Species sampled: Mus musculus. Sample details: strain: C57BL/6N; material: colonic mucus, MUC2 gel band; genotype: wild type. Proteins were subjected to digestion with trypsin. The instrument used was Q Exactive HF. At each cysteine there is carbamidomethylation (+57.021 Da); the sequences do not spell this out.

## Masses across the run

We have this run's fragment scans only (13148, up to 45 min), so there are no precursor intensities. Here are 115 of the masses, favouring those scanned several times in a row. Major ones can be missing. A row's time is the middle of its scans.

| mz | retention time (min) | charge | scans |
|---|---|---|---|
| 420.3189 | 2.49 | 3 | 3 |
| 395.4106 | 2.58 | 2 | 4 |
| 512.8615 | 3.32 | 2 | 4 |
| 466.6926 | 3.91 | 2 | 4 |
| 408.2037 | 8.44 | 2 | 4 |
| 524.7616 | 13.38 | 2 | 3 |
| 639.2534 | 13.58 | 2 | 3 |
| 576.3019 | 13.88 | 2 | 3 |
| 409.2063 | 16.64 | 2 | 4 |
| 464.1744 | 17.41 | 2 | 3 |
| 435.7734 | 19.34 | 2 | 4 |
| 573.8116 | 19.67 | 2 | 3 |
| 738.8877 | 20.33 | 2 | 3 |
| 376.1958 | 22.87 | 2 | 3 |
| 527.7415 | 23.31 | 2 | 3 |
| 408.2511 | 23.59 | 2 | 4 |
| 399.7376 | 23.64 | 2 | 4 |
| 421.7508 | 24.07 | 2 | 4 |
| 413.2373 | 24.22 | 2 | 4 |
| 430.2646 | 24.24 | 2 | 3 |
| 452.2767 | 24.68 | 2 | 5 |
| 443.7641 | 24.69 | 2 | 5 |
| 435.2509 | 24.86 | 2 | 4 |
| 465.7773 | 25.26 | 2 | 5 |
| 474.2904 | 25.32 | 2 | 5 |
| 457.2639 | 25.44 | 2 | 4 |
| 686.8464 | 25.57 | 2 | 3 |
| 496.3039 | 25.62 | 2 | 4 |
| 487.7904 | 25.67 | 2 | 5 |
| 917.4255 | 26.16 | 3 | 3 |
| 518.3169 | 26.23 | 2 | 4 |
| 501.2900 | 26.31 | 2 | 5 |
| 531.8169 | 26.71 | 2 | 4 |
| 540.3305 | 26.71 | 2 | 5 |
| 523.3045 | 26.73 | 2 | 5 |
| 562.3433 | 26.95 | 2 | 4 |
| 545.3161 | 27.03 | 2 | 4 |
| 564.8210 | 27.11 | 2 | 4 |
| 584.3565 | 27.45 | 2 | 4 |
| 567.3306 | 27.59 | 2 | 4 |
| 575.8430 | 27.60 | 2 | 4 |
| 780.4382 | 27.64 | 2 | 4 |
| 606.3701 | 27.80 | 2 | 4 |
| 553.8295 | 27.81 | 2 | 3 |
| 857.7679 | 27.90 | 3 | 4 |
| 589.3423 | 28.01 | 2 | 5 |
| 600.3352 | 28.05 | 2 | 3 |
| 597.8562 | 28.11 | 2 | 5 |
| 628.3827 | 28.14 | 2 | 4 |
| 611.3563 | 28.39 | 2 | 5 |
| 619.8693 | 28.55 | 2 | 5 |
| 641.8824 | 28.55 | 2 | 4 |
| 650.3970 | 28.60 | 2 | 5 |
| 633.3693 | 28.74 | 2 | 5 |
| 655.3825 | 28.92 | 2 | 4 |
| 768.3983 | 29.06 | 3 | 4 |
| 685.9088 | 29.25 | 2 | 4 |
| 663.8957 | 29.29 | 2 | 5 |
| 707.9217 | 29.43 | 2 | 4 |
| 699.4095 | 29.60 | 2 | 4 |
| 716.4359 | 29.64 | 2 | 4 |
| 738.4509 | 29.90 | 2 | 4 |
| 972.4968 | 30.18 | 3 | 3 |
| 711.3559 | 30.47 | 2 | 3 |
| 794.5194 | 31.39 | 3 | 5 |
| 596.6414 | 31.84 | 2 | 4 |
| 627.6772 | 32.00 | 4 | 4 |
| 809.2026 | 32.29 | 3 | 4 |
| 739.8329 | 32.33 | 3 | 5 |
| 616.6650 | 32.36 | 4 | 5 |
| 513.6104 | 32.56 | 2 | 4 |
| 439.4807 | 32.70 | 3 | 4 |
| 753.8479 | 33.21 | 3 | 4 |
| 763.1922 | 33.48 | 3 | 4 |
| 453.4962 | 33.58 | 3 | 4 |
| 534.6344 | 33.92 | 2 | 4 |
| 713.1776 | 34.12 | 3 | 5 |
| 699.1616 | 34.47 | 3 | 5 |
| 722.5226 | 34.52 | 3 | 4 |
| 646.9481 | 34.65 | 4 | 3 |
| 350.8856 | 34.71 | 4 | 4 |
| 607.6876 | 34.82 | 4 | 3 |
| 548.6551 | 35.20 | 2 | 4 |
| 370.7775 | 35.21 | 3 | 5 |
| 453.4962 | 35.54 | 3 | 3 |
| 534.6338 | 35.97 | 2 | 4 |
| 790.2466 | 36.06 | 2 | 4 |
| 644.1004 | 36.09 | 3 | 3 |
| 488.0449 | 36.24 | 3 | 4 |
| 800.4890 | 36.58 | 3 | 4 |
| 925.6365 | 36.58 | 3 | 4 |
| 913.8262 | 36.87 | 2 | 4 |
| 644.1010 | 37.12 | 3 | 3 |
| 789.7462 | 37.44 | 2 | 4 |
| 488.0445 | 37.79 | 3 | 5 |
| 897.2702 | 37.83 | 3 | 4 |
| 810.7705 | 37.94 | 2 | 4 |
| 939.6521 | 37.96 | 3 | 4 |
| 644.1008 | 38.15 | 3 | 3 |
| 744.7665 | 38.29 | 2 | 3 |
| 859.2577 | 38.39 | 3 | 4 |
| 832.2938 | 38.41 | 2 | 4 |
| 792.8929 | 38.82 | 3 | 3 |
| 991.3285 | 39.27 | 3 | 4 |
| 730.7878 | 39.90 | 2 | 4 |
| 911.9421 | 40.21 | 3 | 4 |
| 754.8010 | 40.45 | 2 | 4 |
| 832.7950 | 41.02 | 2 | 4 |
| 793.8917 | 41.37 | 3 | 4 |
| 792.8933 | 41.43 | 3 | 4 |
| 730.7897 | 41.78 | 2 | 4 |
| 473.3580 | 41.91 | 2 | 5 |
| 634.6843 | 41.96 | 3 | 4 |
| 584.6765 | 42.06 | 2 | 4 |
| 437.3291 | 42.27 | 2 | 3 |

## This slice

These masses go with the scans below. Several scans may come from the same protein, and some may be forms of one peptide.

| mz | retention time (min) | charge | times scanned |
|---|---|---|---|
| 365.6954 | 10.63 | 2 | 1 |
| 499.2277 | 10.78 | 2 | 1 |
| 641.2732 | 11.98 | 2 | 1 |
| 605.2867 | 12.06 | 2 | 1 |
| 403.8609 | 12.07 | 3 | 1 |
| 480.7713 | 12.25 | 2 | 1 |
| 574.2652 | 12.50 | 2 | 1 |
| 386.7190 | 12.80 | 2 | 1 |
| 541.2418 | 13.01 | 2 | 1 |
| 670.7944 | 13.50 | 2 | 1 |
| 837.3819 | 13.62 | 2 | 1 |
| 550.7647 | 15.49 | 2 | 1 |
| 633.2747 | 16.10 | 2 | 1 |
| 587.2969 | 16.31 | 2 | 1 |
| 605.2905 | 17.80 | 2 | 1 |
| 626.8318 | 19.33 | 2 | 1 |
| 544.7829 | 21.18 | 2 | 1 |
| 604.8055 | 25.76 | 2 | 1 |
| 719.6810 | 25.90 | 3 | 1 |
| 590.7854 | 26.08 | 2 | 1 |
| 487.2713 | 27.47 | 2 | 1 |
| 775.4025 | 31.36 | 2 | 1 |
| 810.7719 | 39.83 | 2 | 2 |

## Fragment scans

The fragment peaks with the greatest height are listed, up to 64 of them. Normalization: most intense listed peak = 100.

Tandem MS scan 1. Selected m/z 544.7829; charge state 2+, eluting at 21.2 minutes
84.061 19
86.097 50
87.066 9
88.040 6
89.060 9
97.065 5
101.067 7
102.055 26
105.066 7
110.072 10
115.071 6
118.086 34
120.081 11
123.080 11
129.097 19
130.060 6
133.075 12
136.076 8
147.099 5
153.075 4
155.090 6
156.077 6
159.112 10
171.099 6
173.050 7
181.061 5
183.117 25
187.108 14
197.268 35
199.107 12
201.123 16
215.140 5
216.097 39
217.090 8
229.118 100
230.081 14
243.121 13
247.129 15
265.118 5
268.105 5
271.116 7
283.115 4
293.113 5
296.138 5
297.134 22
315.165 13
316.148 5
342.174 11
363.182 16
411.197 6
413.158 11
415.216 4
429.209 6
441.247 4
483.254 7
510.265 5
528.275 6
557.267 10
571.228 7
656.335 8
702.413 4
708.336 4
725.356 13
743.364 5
Fragment assignments: 118.086 [y1], 247.129 [y2], 216.097 [b2], 315.165 [b3], 429.209 [b5], 557.267 [b6], 656.335 [b7], 743.364 [b8], 229.118 [y2-H2O], 415.216 [y4-H2O], 411.197 [b5-H2O], 725.356 [b8-H2O], 316.148 [internal SVE], 342.174 [internal QVGG], 102.055 [immonium E]
Call: SQVGGQVSVEV
Estimated confidence: 99%
Lower-ranked matches: none in contention
From: Keratin, type I cytoskeletal 19 (Krt19, P19001) (or a close relative)

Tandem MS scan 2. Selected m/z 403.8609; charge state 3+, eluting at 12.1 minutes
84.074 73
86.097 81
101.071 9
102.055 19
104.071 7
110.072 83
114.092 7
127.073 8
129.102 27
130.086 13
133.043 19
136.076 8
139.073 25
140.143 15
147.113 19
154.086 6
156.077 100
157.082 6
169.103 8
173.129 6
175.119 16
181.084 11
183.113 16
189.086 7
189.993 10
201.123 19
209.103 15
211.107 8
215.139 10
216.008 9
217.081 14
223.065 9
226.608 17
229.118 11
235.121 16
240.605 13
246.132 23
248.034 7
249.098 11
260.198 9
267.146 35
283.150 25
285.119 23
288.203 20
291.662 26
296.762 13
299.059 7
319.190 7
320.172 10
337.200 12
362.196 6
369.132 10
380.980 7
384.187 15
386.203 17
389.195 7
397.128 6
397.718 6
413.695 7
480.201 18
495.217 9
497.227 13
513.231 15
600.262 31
Fragment assignments: 156.077 [y1], 285.119 [y2], 384.187 [y3], 513.231 [y4], 600.262 [y5], 337.200 [b3], 169.103 [b3^2], 497.227 [b4], 413.695 [b7^2], 495.217 [y4-H2O], 183.113 [b2-NH3], 319.190 [b3-H2O], 320.172 [b3-NH3], 480.201 [b4-NH3], 240.605 [b4-NH3^2], 173.129 [internal LS-CO], 189.086 [internal SE-CO], 201.123 [internal LS], 209.103 [internal AH], 211.107 [internal EV-H2O], 217.081 [internal SE], 229.118 [internal EV], 369.132 [internal AHC], 86.097 [immonium L/I], 102.055 [immonium E], 110.072 [immonium H], 133.043 [immonium C(cam)], 157.082 [y1 M+1]
Call: KAHCLSEVEH
Estimated confidence: 99%
Lower-ranked matches: none in contention
From: Albumin (Alb, P07724)

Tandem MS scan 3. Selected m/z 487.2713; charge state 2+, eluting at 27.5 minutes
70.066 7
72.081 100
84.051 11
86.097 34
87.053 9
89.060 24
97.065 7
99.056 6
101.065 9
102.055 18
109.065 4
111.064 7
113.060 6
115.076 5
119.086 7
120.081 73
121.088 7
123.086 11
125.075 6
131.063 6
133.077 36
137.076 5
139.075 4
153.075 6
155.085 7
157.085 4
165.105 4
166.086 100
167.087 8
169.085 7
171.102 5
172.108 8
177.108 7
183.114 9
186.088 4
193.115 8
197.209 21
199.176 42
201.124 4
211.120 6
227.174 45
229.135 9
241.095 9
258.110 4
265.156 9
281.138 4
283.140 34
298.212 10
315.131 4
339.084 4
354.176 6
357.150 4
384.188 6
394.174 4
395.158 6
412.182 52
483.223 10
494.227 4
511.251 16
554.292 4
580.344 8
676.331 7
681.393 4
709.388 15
Fragment assignments: 166.086 [y1], 265.156 [y2], 676.331 [y6], 227.174 [b2], 298.212 [b3], 580.344 [b6], 709.388 [b7], 681.393 [a7], 186.088 [internal GQ], 258.110 [internal QE], 283.140 [internal PGQ], 315.131 [internal GQE], 354.176 [internal APGQ], 412.182 [internal PGQE], 511.251 [internal PGQEV], 70.066 [immonium P], 72.081 [immonium V], 86.097 [immonium L/I], 102.055 [immonium E], 120.081 [immonium F]
Call: LLAPGQEVF
Estimated confidence: 95%
Lower-ranked matches: none in contention
From: Mucin-2 (Fcgbp, E9Q9C6)

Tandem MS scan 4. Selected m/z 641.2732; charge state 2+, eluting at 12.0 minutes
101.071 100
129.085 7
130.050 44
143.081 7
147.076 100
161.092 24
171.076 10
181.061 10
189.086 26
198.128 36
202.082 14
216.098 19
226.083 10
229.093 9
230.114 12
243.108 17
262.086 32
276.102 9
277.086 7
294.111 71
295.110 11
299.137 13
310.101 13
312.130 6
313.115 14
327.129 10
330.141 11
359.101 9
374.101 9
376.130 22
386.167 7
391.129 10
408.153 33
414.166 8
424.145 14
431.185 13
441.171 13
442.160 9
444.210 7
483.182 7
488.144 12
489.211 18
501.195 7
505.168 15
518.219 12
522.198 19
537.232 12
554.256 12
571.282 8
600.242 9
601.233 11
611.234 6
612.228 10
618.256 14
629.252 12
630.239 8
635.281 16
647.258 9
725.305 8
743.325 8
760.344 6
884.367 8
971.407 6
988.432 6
Fragment assignments: 147.076 [y1], 294.111 [y2], 408.153 [y3], 522.198 [y4], 635.281 [y5], 189.086 [b2], 431.185 [b4], 518.219 [b5], 647.258 [b6], 760.344 [b7], 988.432 [b9], 130.050 [y1-NH3], 230.114 [y2-CH4SO], 276.102 [y2-H2O], 277.086 [y2-NH3], 391.129 [y3-NH3], 505.168 [y4-NH3], 571.282 [y5-CH4SO], 618.256 [y5-NH3], 171.076 [b2-H2O], 299.137 [b3-H2O], 414.166 [b4-NH3], 501.195 [b5-NH3], 629.252 [b6-H2O], 630.239 [b6-NH3], 743.325 [b7-NH3], 971.407 [b9-NH3], 161.092 [a2], 202.082 [internal NS], 216.098 [internal SQ], 229.093 [internal NN], 243.108 [internal QN], 262.086 [internal NM[+15.9949]], 312.130 [internal SQN-H2O], 330.141 [internal SQN], 376.130 [internal NNM[+15.9949]], 444.210 [internal NSEL], 489.211 [internal LNNM[+15.9949]], 101.071 [immonium Q]
Call: TSQNSELNNM[+15.9949]Q
Estimated confidence: 99%
Lower-ranked matches: none in contention
From: Keratin, type II cytoskeletal 2 epidermal (KRT2, P35908, Homo sapiens) (or a close relative), a common contaminant

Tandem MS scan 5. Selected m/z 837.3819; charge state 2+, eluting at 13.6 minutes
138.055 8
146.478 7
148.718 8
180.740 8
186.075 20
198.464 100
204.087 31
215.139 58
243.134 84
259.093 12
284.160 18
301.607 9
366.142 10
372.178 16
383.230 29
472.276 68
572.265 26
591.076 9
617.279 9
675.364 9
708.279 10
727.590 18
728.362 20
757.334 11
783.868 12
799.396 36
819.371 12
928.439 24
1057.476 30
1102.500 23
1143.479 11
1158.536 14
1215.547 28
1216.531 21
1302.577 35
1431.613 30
Fragment assignments: 572.265 [y6], 728.362 [y7], 799.396 [y8], 928.439 [y9], 1057.476 [y10], 1158.536 [y11], 1215.547 [y12], 1302.577 [y13], 1431.613 [y14], 243.134 [b2], 372.178 [b3], 617.279 [b6], 1102.500 [b10], 757.334 [b14^2], 783.868 [b15-H2O^2], 215.139 [a2]
Call: IEESGTEEARPEGQAA
Estimated confidence: 99%
Lower-ranked matches: none in contention
From: SWI/SNF complex subunit SMARCC2 (Smarcc2, Q6PDG5)

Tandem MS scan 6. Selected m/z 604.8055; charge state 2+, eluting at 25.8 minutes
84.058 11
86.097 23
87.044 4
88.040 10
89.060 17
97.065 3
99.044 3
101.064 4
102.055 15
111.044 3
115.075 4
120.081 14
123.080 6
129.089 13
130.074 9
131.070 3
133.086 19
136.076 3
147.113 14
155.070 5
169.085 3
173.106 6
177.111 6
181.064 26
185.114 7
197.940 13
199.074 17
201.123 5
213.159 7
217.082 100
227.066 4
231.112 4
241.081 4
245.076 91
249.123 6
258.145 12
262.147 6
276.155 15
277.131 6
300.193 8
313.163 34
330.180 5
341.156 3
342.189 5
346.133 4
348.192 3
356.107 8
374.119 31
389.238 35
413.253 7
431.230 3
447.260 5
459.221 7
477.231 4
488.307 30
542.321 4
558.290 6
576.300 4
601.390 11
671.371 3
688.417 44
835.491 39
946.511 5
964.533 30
Fragment assignments: 147.113 [y1], 276.155 [y2], 389.238 [y3], 488.307 [y4], 601.390 [y5], 688.417 [y6], 835.491 [y7], 964.533 [y8], 245.076 [b2], 374.119 [b3], 258.145 [y2-H2O], 227.066 [b2-H2O], 356.107 [b3-H2O], 88.040 [a1], 217.082 [a2], 201.123 [internal SI], 213.159 [internal IV], 300.193 [internal SIV], 330.180 [internal FSI-H2O], 348.192 [internal FSI], 447.260 [internal FSIV], 477.231 [internal EFSI], 86.097 [immonium L/I], 102.055 [immonium E], 120.081 [immonium F]
Call: DEEFSIVLEK
Estimated confidence: 99%
Lower-ranked matches: none in contention
From: Mucin-2 (Fcgbp, E9Q9C6)

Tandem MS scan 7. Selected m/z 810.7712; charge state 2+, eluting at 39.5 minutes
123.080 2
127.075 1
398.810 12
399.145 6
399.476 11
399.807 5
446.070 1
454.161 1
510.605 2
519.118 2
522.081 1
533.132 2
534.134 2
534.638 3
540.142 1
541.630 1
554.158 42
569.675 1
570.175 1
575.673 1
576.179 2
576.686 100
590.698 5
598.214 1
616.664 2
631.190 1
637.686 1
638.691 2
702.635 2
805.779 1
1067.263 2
Fragment assignments: none
Call: unidentified

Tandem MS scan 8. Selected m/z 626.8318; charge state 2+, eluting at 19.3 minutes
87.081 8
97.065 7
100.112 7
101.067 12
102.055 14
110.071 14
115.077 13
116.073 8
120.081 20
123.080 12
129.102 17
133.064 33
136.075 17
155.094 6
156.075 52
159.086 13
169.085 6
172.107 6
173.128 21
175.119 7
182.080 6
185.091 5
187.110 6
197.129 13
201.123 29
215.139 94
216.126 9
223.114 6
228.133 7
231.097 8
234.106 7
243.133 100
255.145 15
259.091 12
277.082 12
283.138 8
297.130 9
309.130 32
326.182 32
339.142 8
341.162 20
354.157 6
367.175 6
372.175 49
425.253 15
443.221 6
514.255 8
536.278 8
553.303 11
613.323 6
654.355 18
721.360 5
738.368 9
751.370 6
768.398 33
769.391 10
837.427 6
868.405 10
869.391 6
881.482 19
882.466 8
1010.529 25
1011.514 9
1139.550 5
Fragment assignments: 156.075 [y1], 255.145 [y2], 326.182 [y3], 425.253 [y4], 553.303 [y5], 654.355 [y6], 768.398 [y7], 881.482 [y8], 1010.529 [y9], 1139.550 [y10], 243.133 [b2], 372.175 [b3], 536.278 [y5-NH3], 751.370 [y7-NH3], 215.139 [a2], 228.133 [internal LN], 231.097 [internal EE-CO], 259.091 [internal EE], 443.221 [internal NTQV], 102.055 [immonium E], 110.071 [immonium H]
Call: IEELNTQVAVH
Estimated confidence: 99%
Lower-ranked matches: none in contention
From: Keratin, type I cytoskeletal 19 (Krt19, P19001) (or a close relative)

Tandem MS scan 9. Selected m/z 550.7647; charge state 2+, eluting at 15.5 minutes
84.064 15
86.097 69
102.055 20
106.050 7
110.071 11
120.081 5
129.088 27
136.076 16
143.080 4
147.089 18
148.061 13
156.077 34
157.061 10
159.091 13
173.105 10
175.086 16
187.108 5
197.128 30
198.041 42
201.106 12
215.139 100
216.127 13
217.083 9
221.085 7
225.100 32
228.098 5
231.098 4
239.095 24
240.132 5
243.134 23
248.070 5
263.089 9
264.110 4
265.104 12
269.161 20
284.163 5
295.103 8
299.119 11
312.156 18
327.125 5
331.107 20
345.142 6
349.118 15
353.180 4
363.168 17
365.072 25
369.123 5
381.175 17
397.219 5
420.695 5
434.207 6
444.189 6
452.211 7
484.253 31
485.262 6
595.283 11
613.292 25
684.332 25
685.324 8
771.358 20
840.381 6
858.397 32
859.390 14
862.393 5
Fragment assignments: 156.077 [y1], 269.161 [y2], 397.219 [y3], 484.253 [y4], 613.292 [y5], 684.332 [y6], 771.358 [y7], 858.397 [y8], 243.134 [b2], 595.283 [y5-H2O], 840.381 [y8-H2O], 420.695 [y8-H2O^2], 312.156 [b3-H2O], 102.055 [a1], 215.139 [a2], 217.083 [internal ES], 345.142 [internal ESQ], 86.097 [immonium L/I], 110.071 [immonium H]
Call: ELSSAESQLH
Estimated confidence: 99%
Lower-ranked matches: none in contention
From: Myosin-14 (Myh14, Q6URW6)

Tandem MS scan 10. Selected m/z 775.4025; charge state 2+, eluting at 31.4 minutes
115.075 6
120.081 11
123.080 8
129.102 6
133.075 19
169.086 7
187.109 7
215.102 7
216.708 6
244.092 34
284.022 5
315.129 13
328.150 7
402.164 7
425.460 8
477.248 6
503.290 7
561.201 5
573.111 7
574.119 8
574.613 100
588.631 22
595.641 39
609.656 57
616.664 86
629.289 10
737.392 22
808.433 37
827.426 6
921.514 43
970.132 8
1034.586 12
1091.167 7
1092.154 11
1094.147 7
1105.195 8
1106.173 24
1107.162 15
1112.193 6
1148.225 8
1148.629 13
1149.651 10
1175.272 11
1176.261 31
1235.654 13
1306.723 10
Fragment assignments: 503.290 [y5], 737.392 [y7], 808.433 [y8], 921.514 [y9], 1034.586 [y10], 1148.629 [y11], 1235.654 [y12], 1306.723 [y13], 244.092 [b2], 315.129 [b3], 402.164 [b4], 629.289 [b6], 120.081 [immonium F]
Call: DQASNILASFGLSAR
Estimated confidence: 99%
Lower-ranked matches: none in contention
From: Matrin-3 (Matr3, Q8K310)

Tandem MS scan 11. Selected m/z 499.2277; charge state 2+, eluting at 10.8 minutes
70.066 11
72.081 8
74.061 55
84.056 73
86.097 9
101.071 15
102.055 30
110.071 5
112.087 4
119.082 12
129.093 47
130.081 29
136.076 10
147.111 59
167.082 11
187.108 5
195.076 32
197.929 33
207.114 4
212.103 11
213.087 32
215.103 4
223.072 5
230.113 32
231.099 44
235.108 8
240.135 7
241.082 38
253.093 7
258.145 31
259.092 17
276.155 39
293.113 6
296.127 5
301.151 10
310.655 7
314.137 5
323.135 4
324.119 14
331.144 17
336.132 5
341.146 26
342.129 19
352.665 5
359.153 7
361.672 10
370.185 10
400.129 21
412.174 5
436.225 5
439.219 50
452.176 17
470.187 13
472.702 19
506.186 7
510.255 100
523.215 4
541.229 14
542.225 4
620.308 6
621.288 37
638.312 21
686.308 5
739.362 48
Fragment assignments: 147.111 [y1], 276.155 [y2], 439.219 [y3], 510.255 [y4], 638.312 [y5], 739.362 [y6], 370.185 [y6^2], 259.092 [b2], 258.145 [y2-H2O], 620.308 [y5-H2O], 621.288 [y5-NH3], 310.655 [y5-H2O^2], 361.672 [y6-NH3^2], 241.082 [b2-H2O], 342.129 [b3-H2O], 470.187 [b4-H2O], 541.229 [b5-H2O], 102.055 [a1], 231.099 [a2], 207.114 [internal AY-CO], 212.103 [internal TQ-H2O], 230.113 [internal TQ], 235.108 [internal AY], 293.113 [internal YE], 301.151 [internal TQA], 74.061 [immonium T], 101.071 [immonium Q], 136.076 [immonium Y]
Call: EETQAYEK
Estimated confidence: 99%
Lower-ranked matches: none in contention
From: Mucin-2 (Fcgbp, E9Q9C6)

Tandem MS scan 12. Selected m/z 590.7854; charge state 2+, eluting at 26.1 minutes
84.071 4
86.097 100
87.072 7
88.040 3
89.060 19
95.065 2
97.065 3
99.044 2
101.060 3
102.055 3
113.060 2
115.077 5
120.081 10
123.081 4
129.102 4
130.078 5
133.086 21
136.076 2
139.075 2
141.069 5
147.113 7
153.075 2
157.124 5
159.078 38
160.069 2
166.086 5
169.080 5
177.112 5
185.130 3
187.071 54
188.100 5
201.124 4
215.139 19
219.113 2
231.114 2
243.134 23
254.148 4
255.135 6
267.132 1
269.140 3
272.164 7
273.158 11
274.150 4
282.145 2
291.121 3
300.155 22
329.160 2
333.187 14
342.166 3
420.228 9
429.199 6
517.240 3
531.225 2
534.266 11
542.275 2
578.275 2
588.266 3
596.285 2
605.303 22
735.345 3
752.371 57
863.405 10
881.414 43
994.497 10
Fragment assignments: 147.113 [y1], 534.266 [y4], 605.303 [y5], 752.371 [y6], 881.414 [y7], 994.497 [y8], 187.071 [b2], 300.155 [b3], 429.199 [b4], 129.102 [y1-H2O], 517.240 [y4-NH3], 735.345 [y6-NH3], 863.405 [y7-H2O], 282.145 [b3-H2O], 88.040 [a1], 159.078 [a2], 185.130 [internal AL], 215.139 [internal LE-CO], 219.113 [internal FA], 243.134 [internal LE], 86.097 [immonium L/I], 102.055 [immonium E], 120.081 [immonium F]
Call: DALEFANSWK
Estimated confidence: 99%
Lower-ranked matches: none in contention
From: Mucin-2 (Fcgbp, E9Q9C6)

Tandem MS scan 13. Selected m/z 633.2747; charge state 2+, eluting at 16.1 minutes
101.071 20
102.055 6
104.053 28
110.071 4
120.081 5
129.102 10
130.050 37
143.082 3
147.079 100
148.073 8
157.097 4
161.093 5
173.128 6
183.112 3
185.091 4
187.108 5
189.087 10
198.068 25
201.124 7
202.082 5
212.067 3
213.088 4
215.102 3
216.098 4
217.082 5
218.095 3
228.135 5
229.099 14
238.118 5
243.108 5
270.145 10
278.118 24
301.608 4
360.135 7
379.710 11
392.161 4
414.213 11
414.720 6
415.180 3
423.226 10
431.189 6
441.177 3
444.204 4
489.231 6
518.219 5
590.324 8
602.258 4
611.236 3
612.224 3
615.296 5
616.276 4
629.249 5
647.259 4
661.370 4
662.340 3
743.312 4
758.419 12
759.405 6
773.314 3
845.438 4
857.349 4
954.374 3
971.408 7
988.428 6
Compared with scan 4, this peptide measures about 16.00 Da lighter. Recurring here: scan 4's b2, b4, b5, b6, b9 and y1. Moved by the same mass: scan 4's y2 to 278.118, y3 to 392.161.
Fragment assignments: 147.079 [y1], 278.118 [y2], 392.161 [y3], 189.087 [b2], 431.189 [b4], 518.219 [b5], 647.259 [b6], 988.428 [b9], 130.050 [y1-NH3], 602.258 [y5-NH3], 629.249 [b6-H2O], 743.312 [b7-NH3], 857.349 [b8-NH3], 971.408 [b9-NH3], 161.093 [a2], 202.082 [internal NS], 216.098 [internal SQ], 217.082 [internal SE], 228.135 [internal LN], 243.108 [internal QN], 360.135 [internal NNM], 101.071 [immonium Q], 102.055 [immonium E], 104.053 [immonium M]
Call: TSQNSELNNMQ
Estimated confidence: 99%
Lower-ranked matches: none in contention
From: Keratin, type II cytoskeletal 2 epidermal (KRT2, P35908, Homo sapiens) (or a close relative), a common contaminant

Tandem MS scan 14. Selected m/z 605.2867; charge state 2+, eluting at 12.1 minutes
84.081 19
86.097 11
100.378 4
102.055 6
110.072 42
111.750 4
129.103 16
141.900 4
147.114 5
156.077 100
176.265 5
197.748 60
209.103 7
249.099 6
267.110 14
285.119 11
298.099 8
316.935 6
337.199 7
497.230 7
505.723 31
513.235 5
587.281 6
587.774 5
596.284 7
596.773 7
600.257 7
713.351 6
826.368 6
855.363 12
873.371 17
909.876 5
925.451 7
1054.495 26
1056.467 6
Same neutral mass as scan 2, in a different charge state and at about the same time. Recurring here: that scan's b3, b4, y1, y2, y4 and y5.
Fragment assignments: 156.077 [y1], 285.119 [y2], 513.235 [y4], 600.257 [y5], 713.351 [y6], 873.371 [y7], 505.723 [y8^2], 337.199 [b3], 497.230 [b4], 925.451 [b8], 1054.495 [b9], 267.110 [y2-H2O], 855.363 [y7-H2O], 596.284 [p-H2O^2], 596.773 [p-NH3^2], 209.103 [internal AH], 298.099 [internal HC], 84.081 [immonium K-NH3], 86.097 [immonium L/I], 102.055 [immonium E], 110.072 [immonium H]
Call: KAHCLSEVEH
Estimated confidence: 99%
Lower-ranked matches: none in contention
From: Albumin (Alb, P07724)

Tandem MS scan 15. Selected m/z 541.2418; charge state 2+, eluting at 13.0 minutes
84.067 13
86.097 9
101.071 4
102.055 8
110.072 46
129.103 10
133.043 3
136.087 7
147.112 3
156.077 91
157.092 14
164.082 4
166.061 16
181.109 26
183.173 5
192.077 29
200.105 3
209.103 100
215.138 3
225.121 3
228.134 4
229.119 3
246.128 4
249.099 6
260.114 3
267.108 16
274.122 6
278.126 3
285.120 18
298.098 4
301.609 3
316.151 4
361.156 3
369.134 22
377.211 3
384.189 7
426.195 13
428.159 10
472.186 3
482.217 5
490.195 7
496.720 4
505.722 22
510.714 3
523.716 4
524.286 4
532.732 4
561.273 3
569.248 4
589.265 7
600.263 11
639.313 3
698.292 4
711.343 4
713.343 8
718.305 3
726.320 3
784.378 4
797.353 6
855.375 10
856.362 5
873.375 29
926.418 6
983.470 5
Relative to scan 14, the neutral mass is about 128.09 Da lighter. Recurring here: that scan's y1, y2, y5, y6, y7 and y8^2. Moved by the same mass: that scan's b3 to 209.103 (b2 here), b4 to 369.134 (b3 here), b8 to 797.353 (b7 here).
Fragment assignments: 156.077 [y1], 285.120 [y2], 384.189 [y3], 600.263 [y5], 713.343 [y6], 873.375 [y7], 505.722 [y8^2], 209.103 [b2], 369.134 [b3], 482.217 [b4], 569.248 [b5], 698.292 [b6], 797.353 [b7], 267.108 [y2-H2O], 855.375 [y7-H2O], 496.720 [y8-H2O^2], 181.109 [a2], 532.732 [p-NH3^2], 229.119 [internal EV], 246.128 [internal CL-CO], 274.122 [internal CL], 298.098 [internal HC], 316.151 [internal SEV], 361.156 [internal CLS], 490.195 [internal CLSE], 86.097 [immonium L/I], 102.055 [immonium E], 110.072 [immonium H], 133.043 [immonium C(cam)]
Call: AHCLSEVEH
Estimated confidence: 99%
Lower-ranked matches: none in contention
From: Albumin (Alb, P07724)

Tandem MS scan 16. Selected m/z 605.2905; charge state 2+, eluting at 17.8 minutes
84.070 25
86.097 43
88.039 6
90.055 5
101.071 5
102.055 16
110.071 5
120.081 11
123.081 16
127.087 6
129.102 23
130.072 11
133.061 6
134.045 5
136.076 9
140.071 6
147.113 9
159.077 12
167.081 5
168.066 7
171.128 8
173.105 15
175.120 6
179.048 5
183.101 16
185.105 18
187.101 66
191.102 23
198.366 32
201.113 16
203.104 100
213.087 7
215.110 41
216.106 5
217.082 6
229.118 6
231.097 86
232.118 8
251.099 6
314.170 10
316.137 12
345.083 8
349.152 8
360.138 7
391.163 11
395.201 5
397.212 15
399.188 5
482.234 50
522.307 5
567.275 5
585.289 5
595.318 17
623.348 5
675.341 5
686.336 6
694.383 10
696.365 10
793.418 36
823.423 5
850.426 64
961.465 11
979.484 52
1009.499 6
Fragment assignments: 175.120 [y1], 395.201 [y3], 482.234 [y4], 595.318 [y5], 696.365 [y6], 793.418 [y7], 397.212 [y7^2], 979.484 [y9], 231.097 [b2], 360.138 [b3], 961.465 [y9-H2O], 213.087 [b2-H2O], 203.104 [a2], 86.097 [immonium L/I], 102.055 [immonium E], 136.076 [immonium Y]
Call: TEEGPTLSYGR
Estimated confidence: 99%
Lower-ranked matches: none in contention
From: Matrin-3 (Matr3, Q8K310)

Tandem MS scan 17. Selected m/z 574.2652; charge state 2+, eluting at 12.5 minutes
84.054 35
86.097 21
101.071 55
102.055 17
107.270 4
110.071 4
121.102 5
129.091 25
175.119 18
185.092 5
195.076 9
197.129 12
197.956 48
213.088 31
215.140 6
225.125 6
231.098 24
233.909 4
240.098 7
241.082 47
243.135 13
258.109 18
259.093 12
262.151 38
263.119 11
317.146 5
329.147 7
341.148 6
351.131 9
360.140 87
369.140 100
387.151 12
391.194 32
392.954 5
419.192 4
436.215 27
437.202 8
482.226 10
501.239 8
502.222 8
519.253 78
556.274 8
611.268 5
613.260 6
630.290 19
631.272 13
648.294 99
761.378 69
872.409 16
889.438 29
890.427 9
Fragment assignments: 175.119 [y1], 262.151 [y2], 391.194 [y3], 519.253 [y4], 648.294 [y5], 761.378 [y6], 889.438 [y7], 259.093 [b2], 387.151 [b3], 501.239 [y4-H2O], 502.222 [y4-NH3], 630.290 [y5-H2O], 631.272 [y5-NH3], 872.409 [y7-NH3], 436.215 [y7-H2O^2], 241.082 [b2-H2O], 369.140 [b3-H2O], 482.226 [b4-H2O], 611.268 [b5-H2O], 102.055 [a1], 231.098 [a2], 215.140 [internal LE-CO], 225.125 [internal LE-H2O], 240.098 [internal EQ-H2O], 243.135 [internal LE], 258.109 [internal EQ], 86.097 [immonium L/I], 101.071 [immonium Q]
Call: EEQLEQESR
Estimated confidence: 99%
Lower-ranked matches: none in contention
From: Myosin-14 (Myh14, Q6URW6)

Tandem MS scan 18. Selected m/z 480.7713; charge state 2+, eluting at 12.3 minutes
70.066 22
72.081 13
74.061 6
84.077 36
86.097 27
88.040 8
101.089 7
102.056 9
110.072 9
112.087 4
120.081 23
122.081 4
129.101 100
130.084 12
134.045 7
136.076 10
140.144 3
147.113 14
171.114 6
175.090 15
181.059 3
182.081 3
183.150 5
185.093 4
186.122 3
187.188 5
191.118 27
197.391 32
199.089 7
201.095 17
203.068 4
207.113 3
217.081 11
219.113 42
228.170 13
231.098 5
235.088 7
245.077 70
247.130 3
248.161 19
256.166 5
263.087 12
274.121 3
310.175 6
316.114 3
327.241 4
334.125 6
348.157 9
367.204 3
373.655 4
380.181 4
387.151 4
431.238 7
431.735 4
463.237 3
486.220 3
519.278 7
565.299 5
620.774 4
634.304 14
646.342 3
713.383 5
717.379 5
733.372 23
Fragment assignments: 147.113 [y1], 248.161 [y2], 519.278 [y5], 634.304 [y6], 733.372 [y7], 431.238 [y8^2], 228.170 [b2], 327.241 [b3], 713.383 [b7], 129.101 [y1-H2O], 130.084 [y1-NH3], 72.081 [immonium V], 74.061 [immonium T], 88.040 [immonium D]
Call: VKVN[+0.9840]GVDTK
Estimated confidence: 98%
Lower-ranked matches: none in contention
From: Mucin-2 (Fcgbp, E9Q9C6)

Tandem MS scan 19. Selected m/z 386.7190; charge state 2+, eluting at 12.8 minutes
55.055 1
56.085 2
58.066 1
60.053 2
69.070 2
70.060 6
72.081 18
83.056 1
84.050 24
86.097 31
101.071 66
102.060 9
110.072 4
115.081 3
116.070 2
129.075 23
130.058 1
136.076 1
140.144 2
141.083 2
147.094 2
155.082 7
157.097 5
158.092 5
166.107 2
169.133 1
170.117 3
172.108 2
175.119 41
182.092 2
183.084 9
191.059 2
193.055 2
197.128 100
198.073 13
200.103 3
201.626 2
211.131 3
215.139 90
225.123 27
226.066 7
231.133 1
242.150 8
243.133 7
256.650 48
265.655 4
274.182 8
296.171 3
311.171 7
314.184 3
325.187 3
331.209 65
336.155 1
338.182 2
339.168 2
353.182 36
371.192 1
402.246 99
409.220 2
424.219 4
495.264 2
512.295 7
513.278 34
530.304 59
Fragment assignments: 175.119 [y1], 331.209 [y3], 402.246 [y4], 201.626 [y4^2], 530.304 [y5], 265.655 [y5^2], 243.133 [b2], 371.192 [b3], 158.092 [y1-NH3], 314.184 [y3-NH3], 513.278 [y5-NH3], 225.123 [b2-H2O], 353.182 [b3-H2O], 424.219 [b4-H2O], 215.139 [a2], 157.097 [internal GV], 172.108 [internal QA-CO], 200.103 [internal QA], 242.150 [internal IQ], 72.081 [immonium V], 86.097 [immonium L/I], 101.071 [immonium Q]
Call: EIQAGVR
Estimated confidence: 98%
Lower-ranked matches: none in contention
From: Mucin-2 (Fcgbp, E9Q9C6)

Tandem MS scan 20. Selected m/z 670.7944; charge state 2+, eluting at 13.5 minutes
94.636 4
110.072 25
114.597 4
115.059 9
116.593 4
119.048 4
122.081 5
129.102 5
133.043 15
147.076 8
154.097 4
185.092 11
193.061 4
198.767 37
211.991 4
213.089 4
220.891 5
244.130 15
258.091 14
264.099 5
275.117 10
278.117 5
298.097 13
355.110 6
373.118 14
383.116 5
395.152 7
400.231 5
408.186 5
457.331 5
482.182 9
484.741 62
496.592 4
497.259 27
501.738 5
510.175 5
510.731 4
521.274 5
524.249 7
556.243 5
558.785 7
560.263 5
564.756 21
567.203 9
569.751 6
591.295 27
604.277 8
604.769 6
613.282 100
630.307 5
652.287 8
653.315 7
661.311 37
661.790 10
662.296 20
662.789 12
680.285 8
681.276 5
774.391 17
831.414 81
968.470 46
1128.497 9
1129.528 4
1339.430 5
Fragment assignments: 147.076 [y1], 244.130 [y2], 400.231 [y3], 560.263 [y4], 661.311 [y5], 774.391 [y6], 831.414 [y7], 968.470 [y8], 484.741 [y8^2], 1128.497 [y9], 564.756 [y9^2], 613.282 [y10^2], 213.089 [b2], 373.118 [b3], 510.175 [b4], 567.203 [b5], 680.285 [b6], 556.243 [y9-NH3^2], 604.277 [y10-H2O^2], 604.769 [y10-NH3^2], 355.110 [b3-H2O], 185.092 [a2], 482.182 [a4], 652.287 [a6], 661.790 [p-H2O^2], 258.091 [internal PC], 298.097 [internal CH], 395.152 [internal PCH], 110.072 [immonium H], 133.043 [immonium C(cam)]
Call: DPCHGITCRPQ
Estimated confidence: 99%
Lower-ranked matches: none in contention
From: Mucin-2 (Fcgbp, E9Q9C6)

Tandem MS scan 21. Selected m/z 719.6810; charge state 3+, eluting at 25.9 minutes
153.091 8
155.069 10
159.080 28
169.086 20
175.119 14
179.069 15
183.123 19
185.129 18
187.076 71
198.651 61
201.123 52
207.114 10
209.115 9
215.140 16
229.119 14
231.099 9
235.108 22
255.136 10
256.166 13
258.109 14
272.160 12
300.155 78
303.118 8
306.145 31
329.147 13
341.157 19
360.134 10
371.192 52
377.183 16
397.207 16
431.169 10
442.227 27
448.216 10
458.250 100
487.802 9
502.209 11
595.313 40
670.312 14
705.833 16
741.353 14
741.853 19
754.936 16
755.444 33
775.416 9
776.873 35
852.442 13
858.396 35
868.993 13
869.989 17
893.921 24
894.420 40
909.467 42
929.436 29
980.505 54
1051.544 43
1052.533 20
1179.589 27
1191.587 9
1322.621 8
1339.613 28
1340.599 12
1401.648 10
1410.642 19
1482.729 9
Fragment assignments: 175.119 [y1], 458.250 [y3], 595.313 [y4], 852.442 [y7], 909.467 [y8], 980.505 [y9], 1051.544 [y10], 1179.589 [y11], 1339.613 [y12], 670.312 [y12^2], 1410.642 [y13], 705.833 [y13^2], 741.353 [y14^2], 776.873 [y15^2], 858.396 [y16^2], 893.921 [y17^2], 929.436 [y18^2], 300.155 [b3], 371.192 [b4], 442.227 [b5], 1322.621 [y12-NH3], 272.160 [a3], 185.129 [internal AL], 201.123 [internal TV], 235.108 [internal AY], 256.166 [internal ALA], 306.145 [internal AAY], 360.134 [internal ACQ], 377.183 [internal AAYA], 431.169 [internal AACQ], 741.853 [y14^2 M+1], 894.420 [y17^2 M+1]
Call: DALAAYAAACQAAGGTVHPWR
Estimated confidence: 99%
Lower-ranked matches: none in contention
From: Mucin-2 (Fcgbp, E9Q9C6)

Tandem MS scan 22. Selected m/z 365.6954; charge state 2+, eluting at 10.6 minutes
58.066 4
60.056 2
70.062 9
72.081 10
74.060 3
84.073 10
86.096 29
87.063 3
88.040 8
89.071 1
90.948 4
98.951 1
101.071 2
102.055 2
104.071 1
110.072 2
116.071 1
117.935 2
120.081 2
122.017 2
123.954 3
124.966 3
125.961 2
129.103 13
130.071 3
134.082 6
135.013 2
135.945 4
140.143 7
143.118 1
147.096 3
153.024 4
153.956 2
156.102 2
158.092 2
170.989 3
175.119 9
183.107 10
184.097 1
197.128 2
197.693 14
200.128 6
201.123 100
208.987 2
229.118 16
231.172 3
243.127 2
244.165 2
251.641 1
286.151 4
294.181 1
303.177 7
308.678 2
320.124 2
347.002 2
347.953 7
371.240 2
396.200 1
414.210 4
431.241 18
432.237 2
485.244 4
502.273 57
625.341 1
Fragment assignments: 175.119 [y1], 303.177 [y3], 431.241 [y4], 502.273 [y5], 251.641 [y5^2], 229.118 [b2], 485.244 [b5], 158.092 [y1-NH3], 286.151 [y3-NH3], 414.210 [y4-NH3], 243.127 [y5-NH3^2], 201.123 [a2], 86.096 [immonium L/I], 88.040 [immonium D], 101.071 [immonium Q]
Call: LDAQGAR
Estimated confidence: 90%
Lower-ranked matches: none in contention
From: Pyruvate dehydrogenase phosphatase regulatory subunit, mitochondrial (Pdpr, Q7TSQ8)

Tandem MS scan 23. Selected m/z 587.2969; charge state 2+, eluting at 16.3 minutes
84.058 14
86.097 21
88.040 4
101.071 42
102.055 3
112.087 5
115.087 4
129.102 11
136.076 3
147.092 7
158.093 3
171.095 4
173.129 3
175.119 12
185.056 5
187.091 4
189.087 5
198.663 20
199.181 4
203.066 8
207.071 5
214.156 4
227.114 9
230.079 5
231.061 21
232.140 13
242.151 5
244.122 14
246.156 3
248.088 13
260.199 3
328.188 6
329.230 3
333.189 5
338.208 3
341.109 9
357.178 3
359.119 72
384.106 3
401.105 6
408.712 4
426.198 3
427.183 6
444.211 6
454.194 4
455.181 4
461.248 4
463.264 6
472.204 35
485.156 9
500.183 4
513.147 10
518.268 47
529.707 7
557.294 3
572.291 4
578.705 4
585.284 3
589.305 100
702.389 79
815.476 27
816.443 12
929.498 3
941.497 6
Fragment assignments: 175.119 [y1], 246.156 [y2], 333.189 [y3], 461.248 [y4], 518.268 [y5], 589.305 [y6], 702.389 [y7], 815.476 [y8], 231.061 [b2], 359.119 [b3], 472.204 [b4], 585.284 [b5], 158.093 [y1-NH3], 463.264 [y9-H2O^2], 341.109 [b3-H2O], 454.194 [b4-H2O], 455.181 [b4-NH3], 88.040 [a1], 203.066 [a2], 444.211 [a4], 557.294 [a5], 214.156 [internal QL-CO], 242.151 [internal QL], 357.178 [internal DQL], 86.097 [immonium L/I], 101.071 [immonium Q], 112.087 [immonium R-NH3]
Call: DDQLIAGQSAR
Estimated confidence: 99%
Lower-ranked matches: none in contention
From: Catenin alpha-1 (Ctnna1, P26231) (or a close relative)

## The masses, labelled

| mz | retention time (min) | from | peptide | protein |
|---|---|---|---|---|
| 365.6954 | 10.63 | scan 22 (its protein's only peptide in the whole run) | LDAQGAR | Pdpr (rests on one peptide) |
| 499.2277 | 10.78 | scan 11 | EETQAYEK | Fcgbp |
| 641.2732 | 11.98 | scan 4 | TSQNSELNNM[+15.9949]Q | KRT2 of Homo sapiens (or a close relative), a contaminant |
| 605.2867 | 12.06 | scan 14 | KAHCLSEVEH | Alb |
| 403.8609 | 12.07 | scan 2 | KAHCLSEVEH | Alb |
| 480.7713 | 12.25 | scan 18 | VKVN[+0.9840]GVDTK | Fcgbp |
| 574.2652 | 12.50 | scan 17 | EEQLEQESR | Myh14 |
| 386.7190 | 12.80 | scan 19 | EIQAGVR | Fcgbp |
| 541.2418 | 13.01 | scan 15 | AHCLSEVEH | Alb |
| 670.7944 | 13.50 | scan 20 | DPCHGITCRPQ | Fcgbp |
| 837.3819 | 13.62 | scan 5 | IEESGTEEARPEGQAA | Smarcc2 |
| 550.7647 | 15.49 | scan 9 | ELSSAESQLH | Myh14 |
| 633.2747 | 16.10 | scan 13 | TSQNSELNNMQ | KRT2 of Homo sapiens (or a close relative), a contaminant |
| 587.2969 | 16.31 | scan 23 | DDQLIAGQSAR | Ctnna1 (or a close relative) |
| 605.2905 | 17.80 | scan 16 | TEEGPTLSYGR | Matr3 |
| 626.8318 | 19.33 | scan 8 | IEELNTQVAVH | Krt19 (or a close relative) |
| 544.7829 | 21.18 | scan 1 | SQVGGQVSVEV | Krt19 (or a close relative) |
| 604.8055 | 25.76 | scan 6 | DEEFSIVLEK | Fcgbp |
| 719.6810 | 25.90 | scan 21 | DALAAYAAACQAAGGTVHPWR | Fcgbp |
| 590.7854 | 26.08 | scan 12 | DALEFANSWK | Fcgbp |
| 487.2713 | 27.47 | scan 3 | LLAPGQEVF | Fcgbp |
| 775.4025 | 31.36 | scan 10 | DQASNILASFGLSAR | Matr3 |
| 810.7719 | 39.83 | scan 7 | no label | - |

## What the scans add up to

- Scans 1 and 8: 2 peptides of Keratin, type I cytoskeletal 19 (Krt19, P19001). These scans cover residues 230-240 and 278-288 of its 403 residues.
- Scans 2, 14 and 15: 2 peptides of Albumin (Alb, P07724). These scans cover residues 310-319 of its 608 residues.
- Scans 3, 6, 11, 12, 18, 19, 20 and 21: 8 peptides of Mucin-2 (Fcgbp, E9Q9C6). These scans cover residues 216-225, 391-399, 691-711, 913-921, 1223-1233, 2070-2079, 2217-2224 and 2398-2404 of its 2583 residues.
- Scans 9 and 17: 2 peptides of Myosin-14 (Myh14, Q6URW6). These scans cover residues 1330-1339 and 1848-1856 of its 2000 residues.
- Scans 10 and 16: 2 peptides of Matrin-3 (Matr3, Q8K310). These scans cover residues 106-120 and 150-160 of its 846 residues.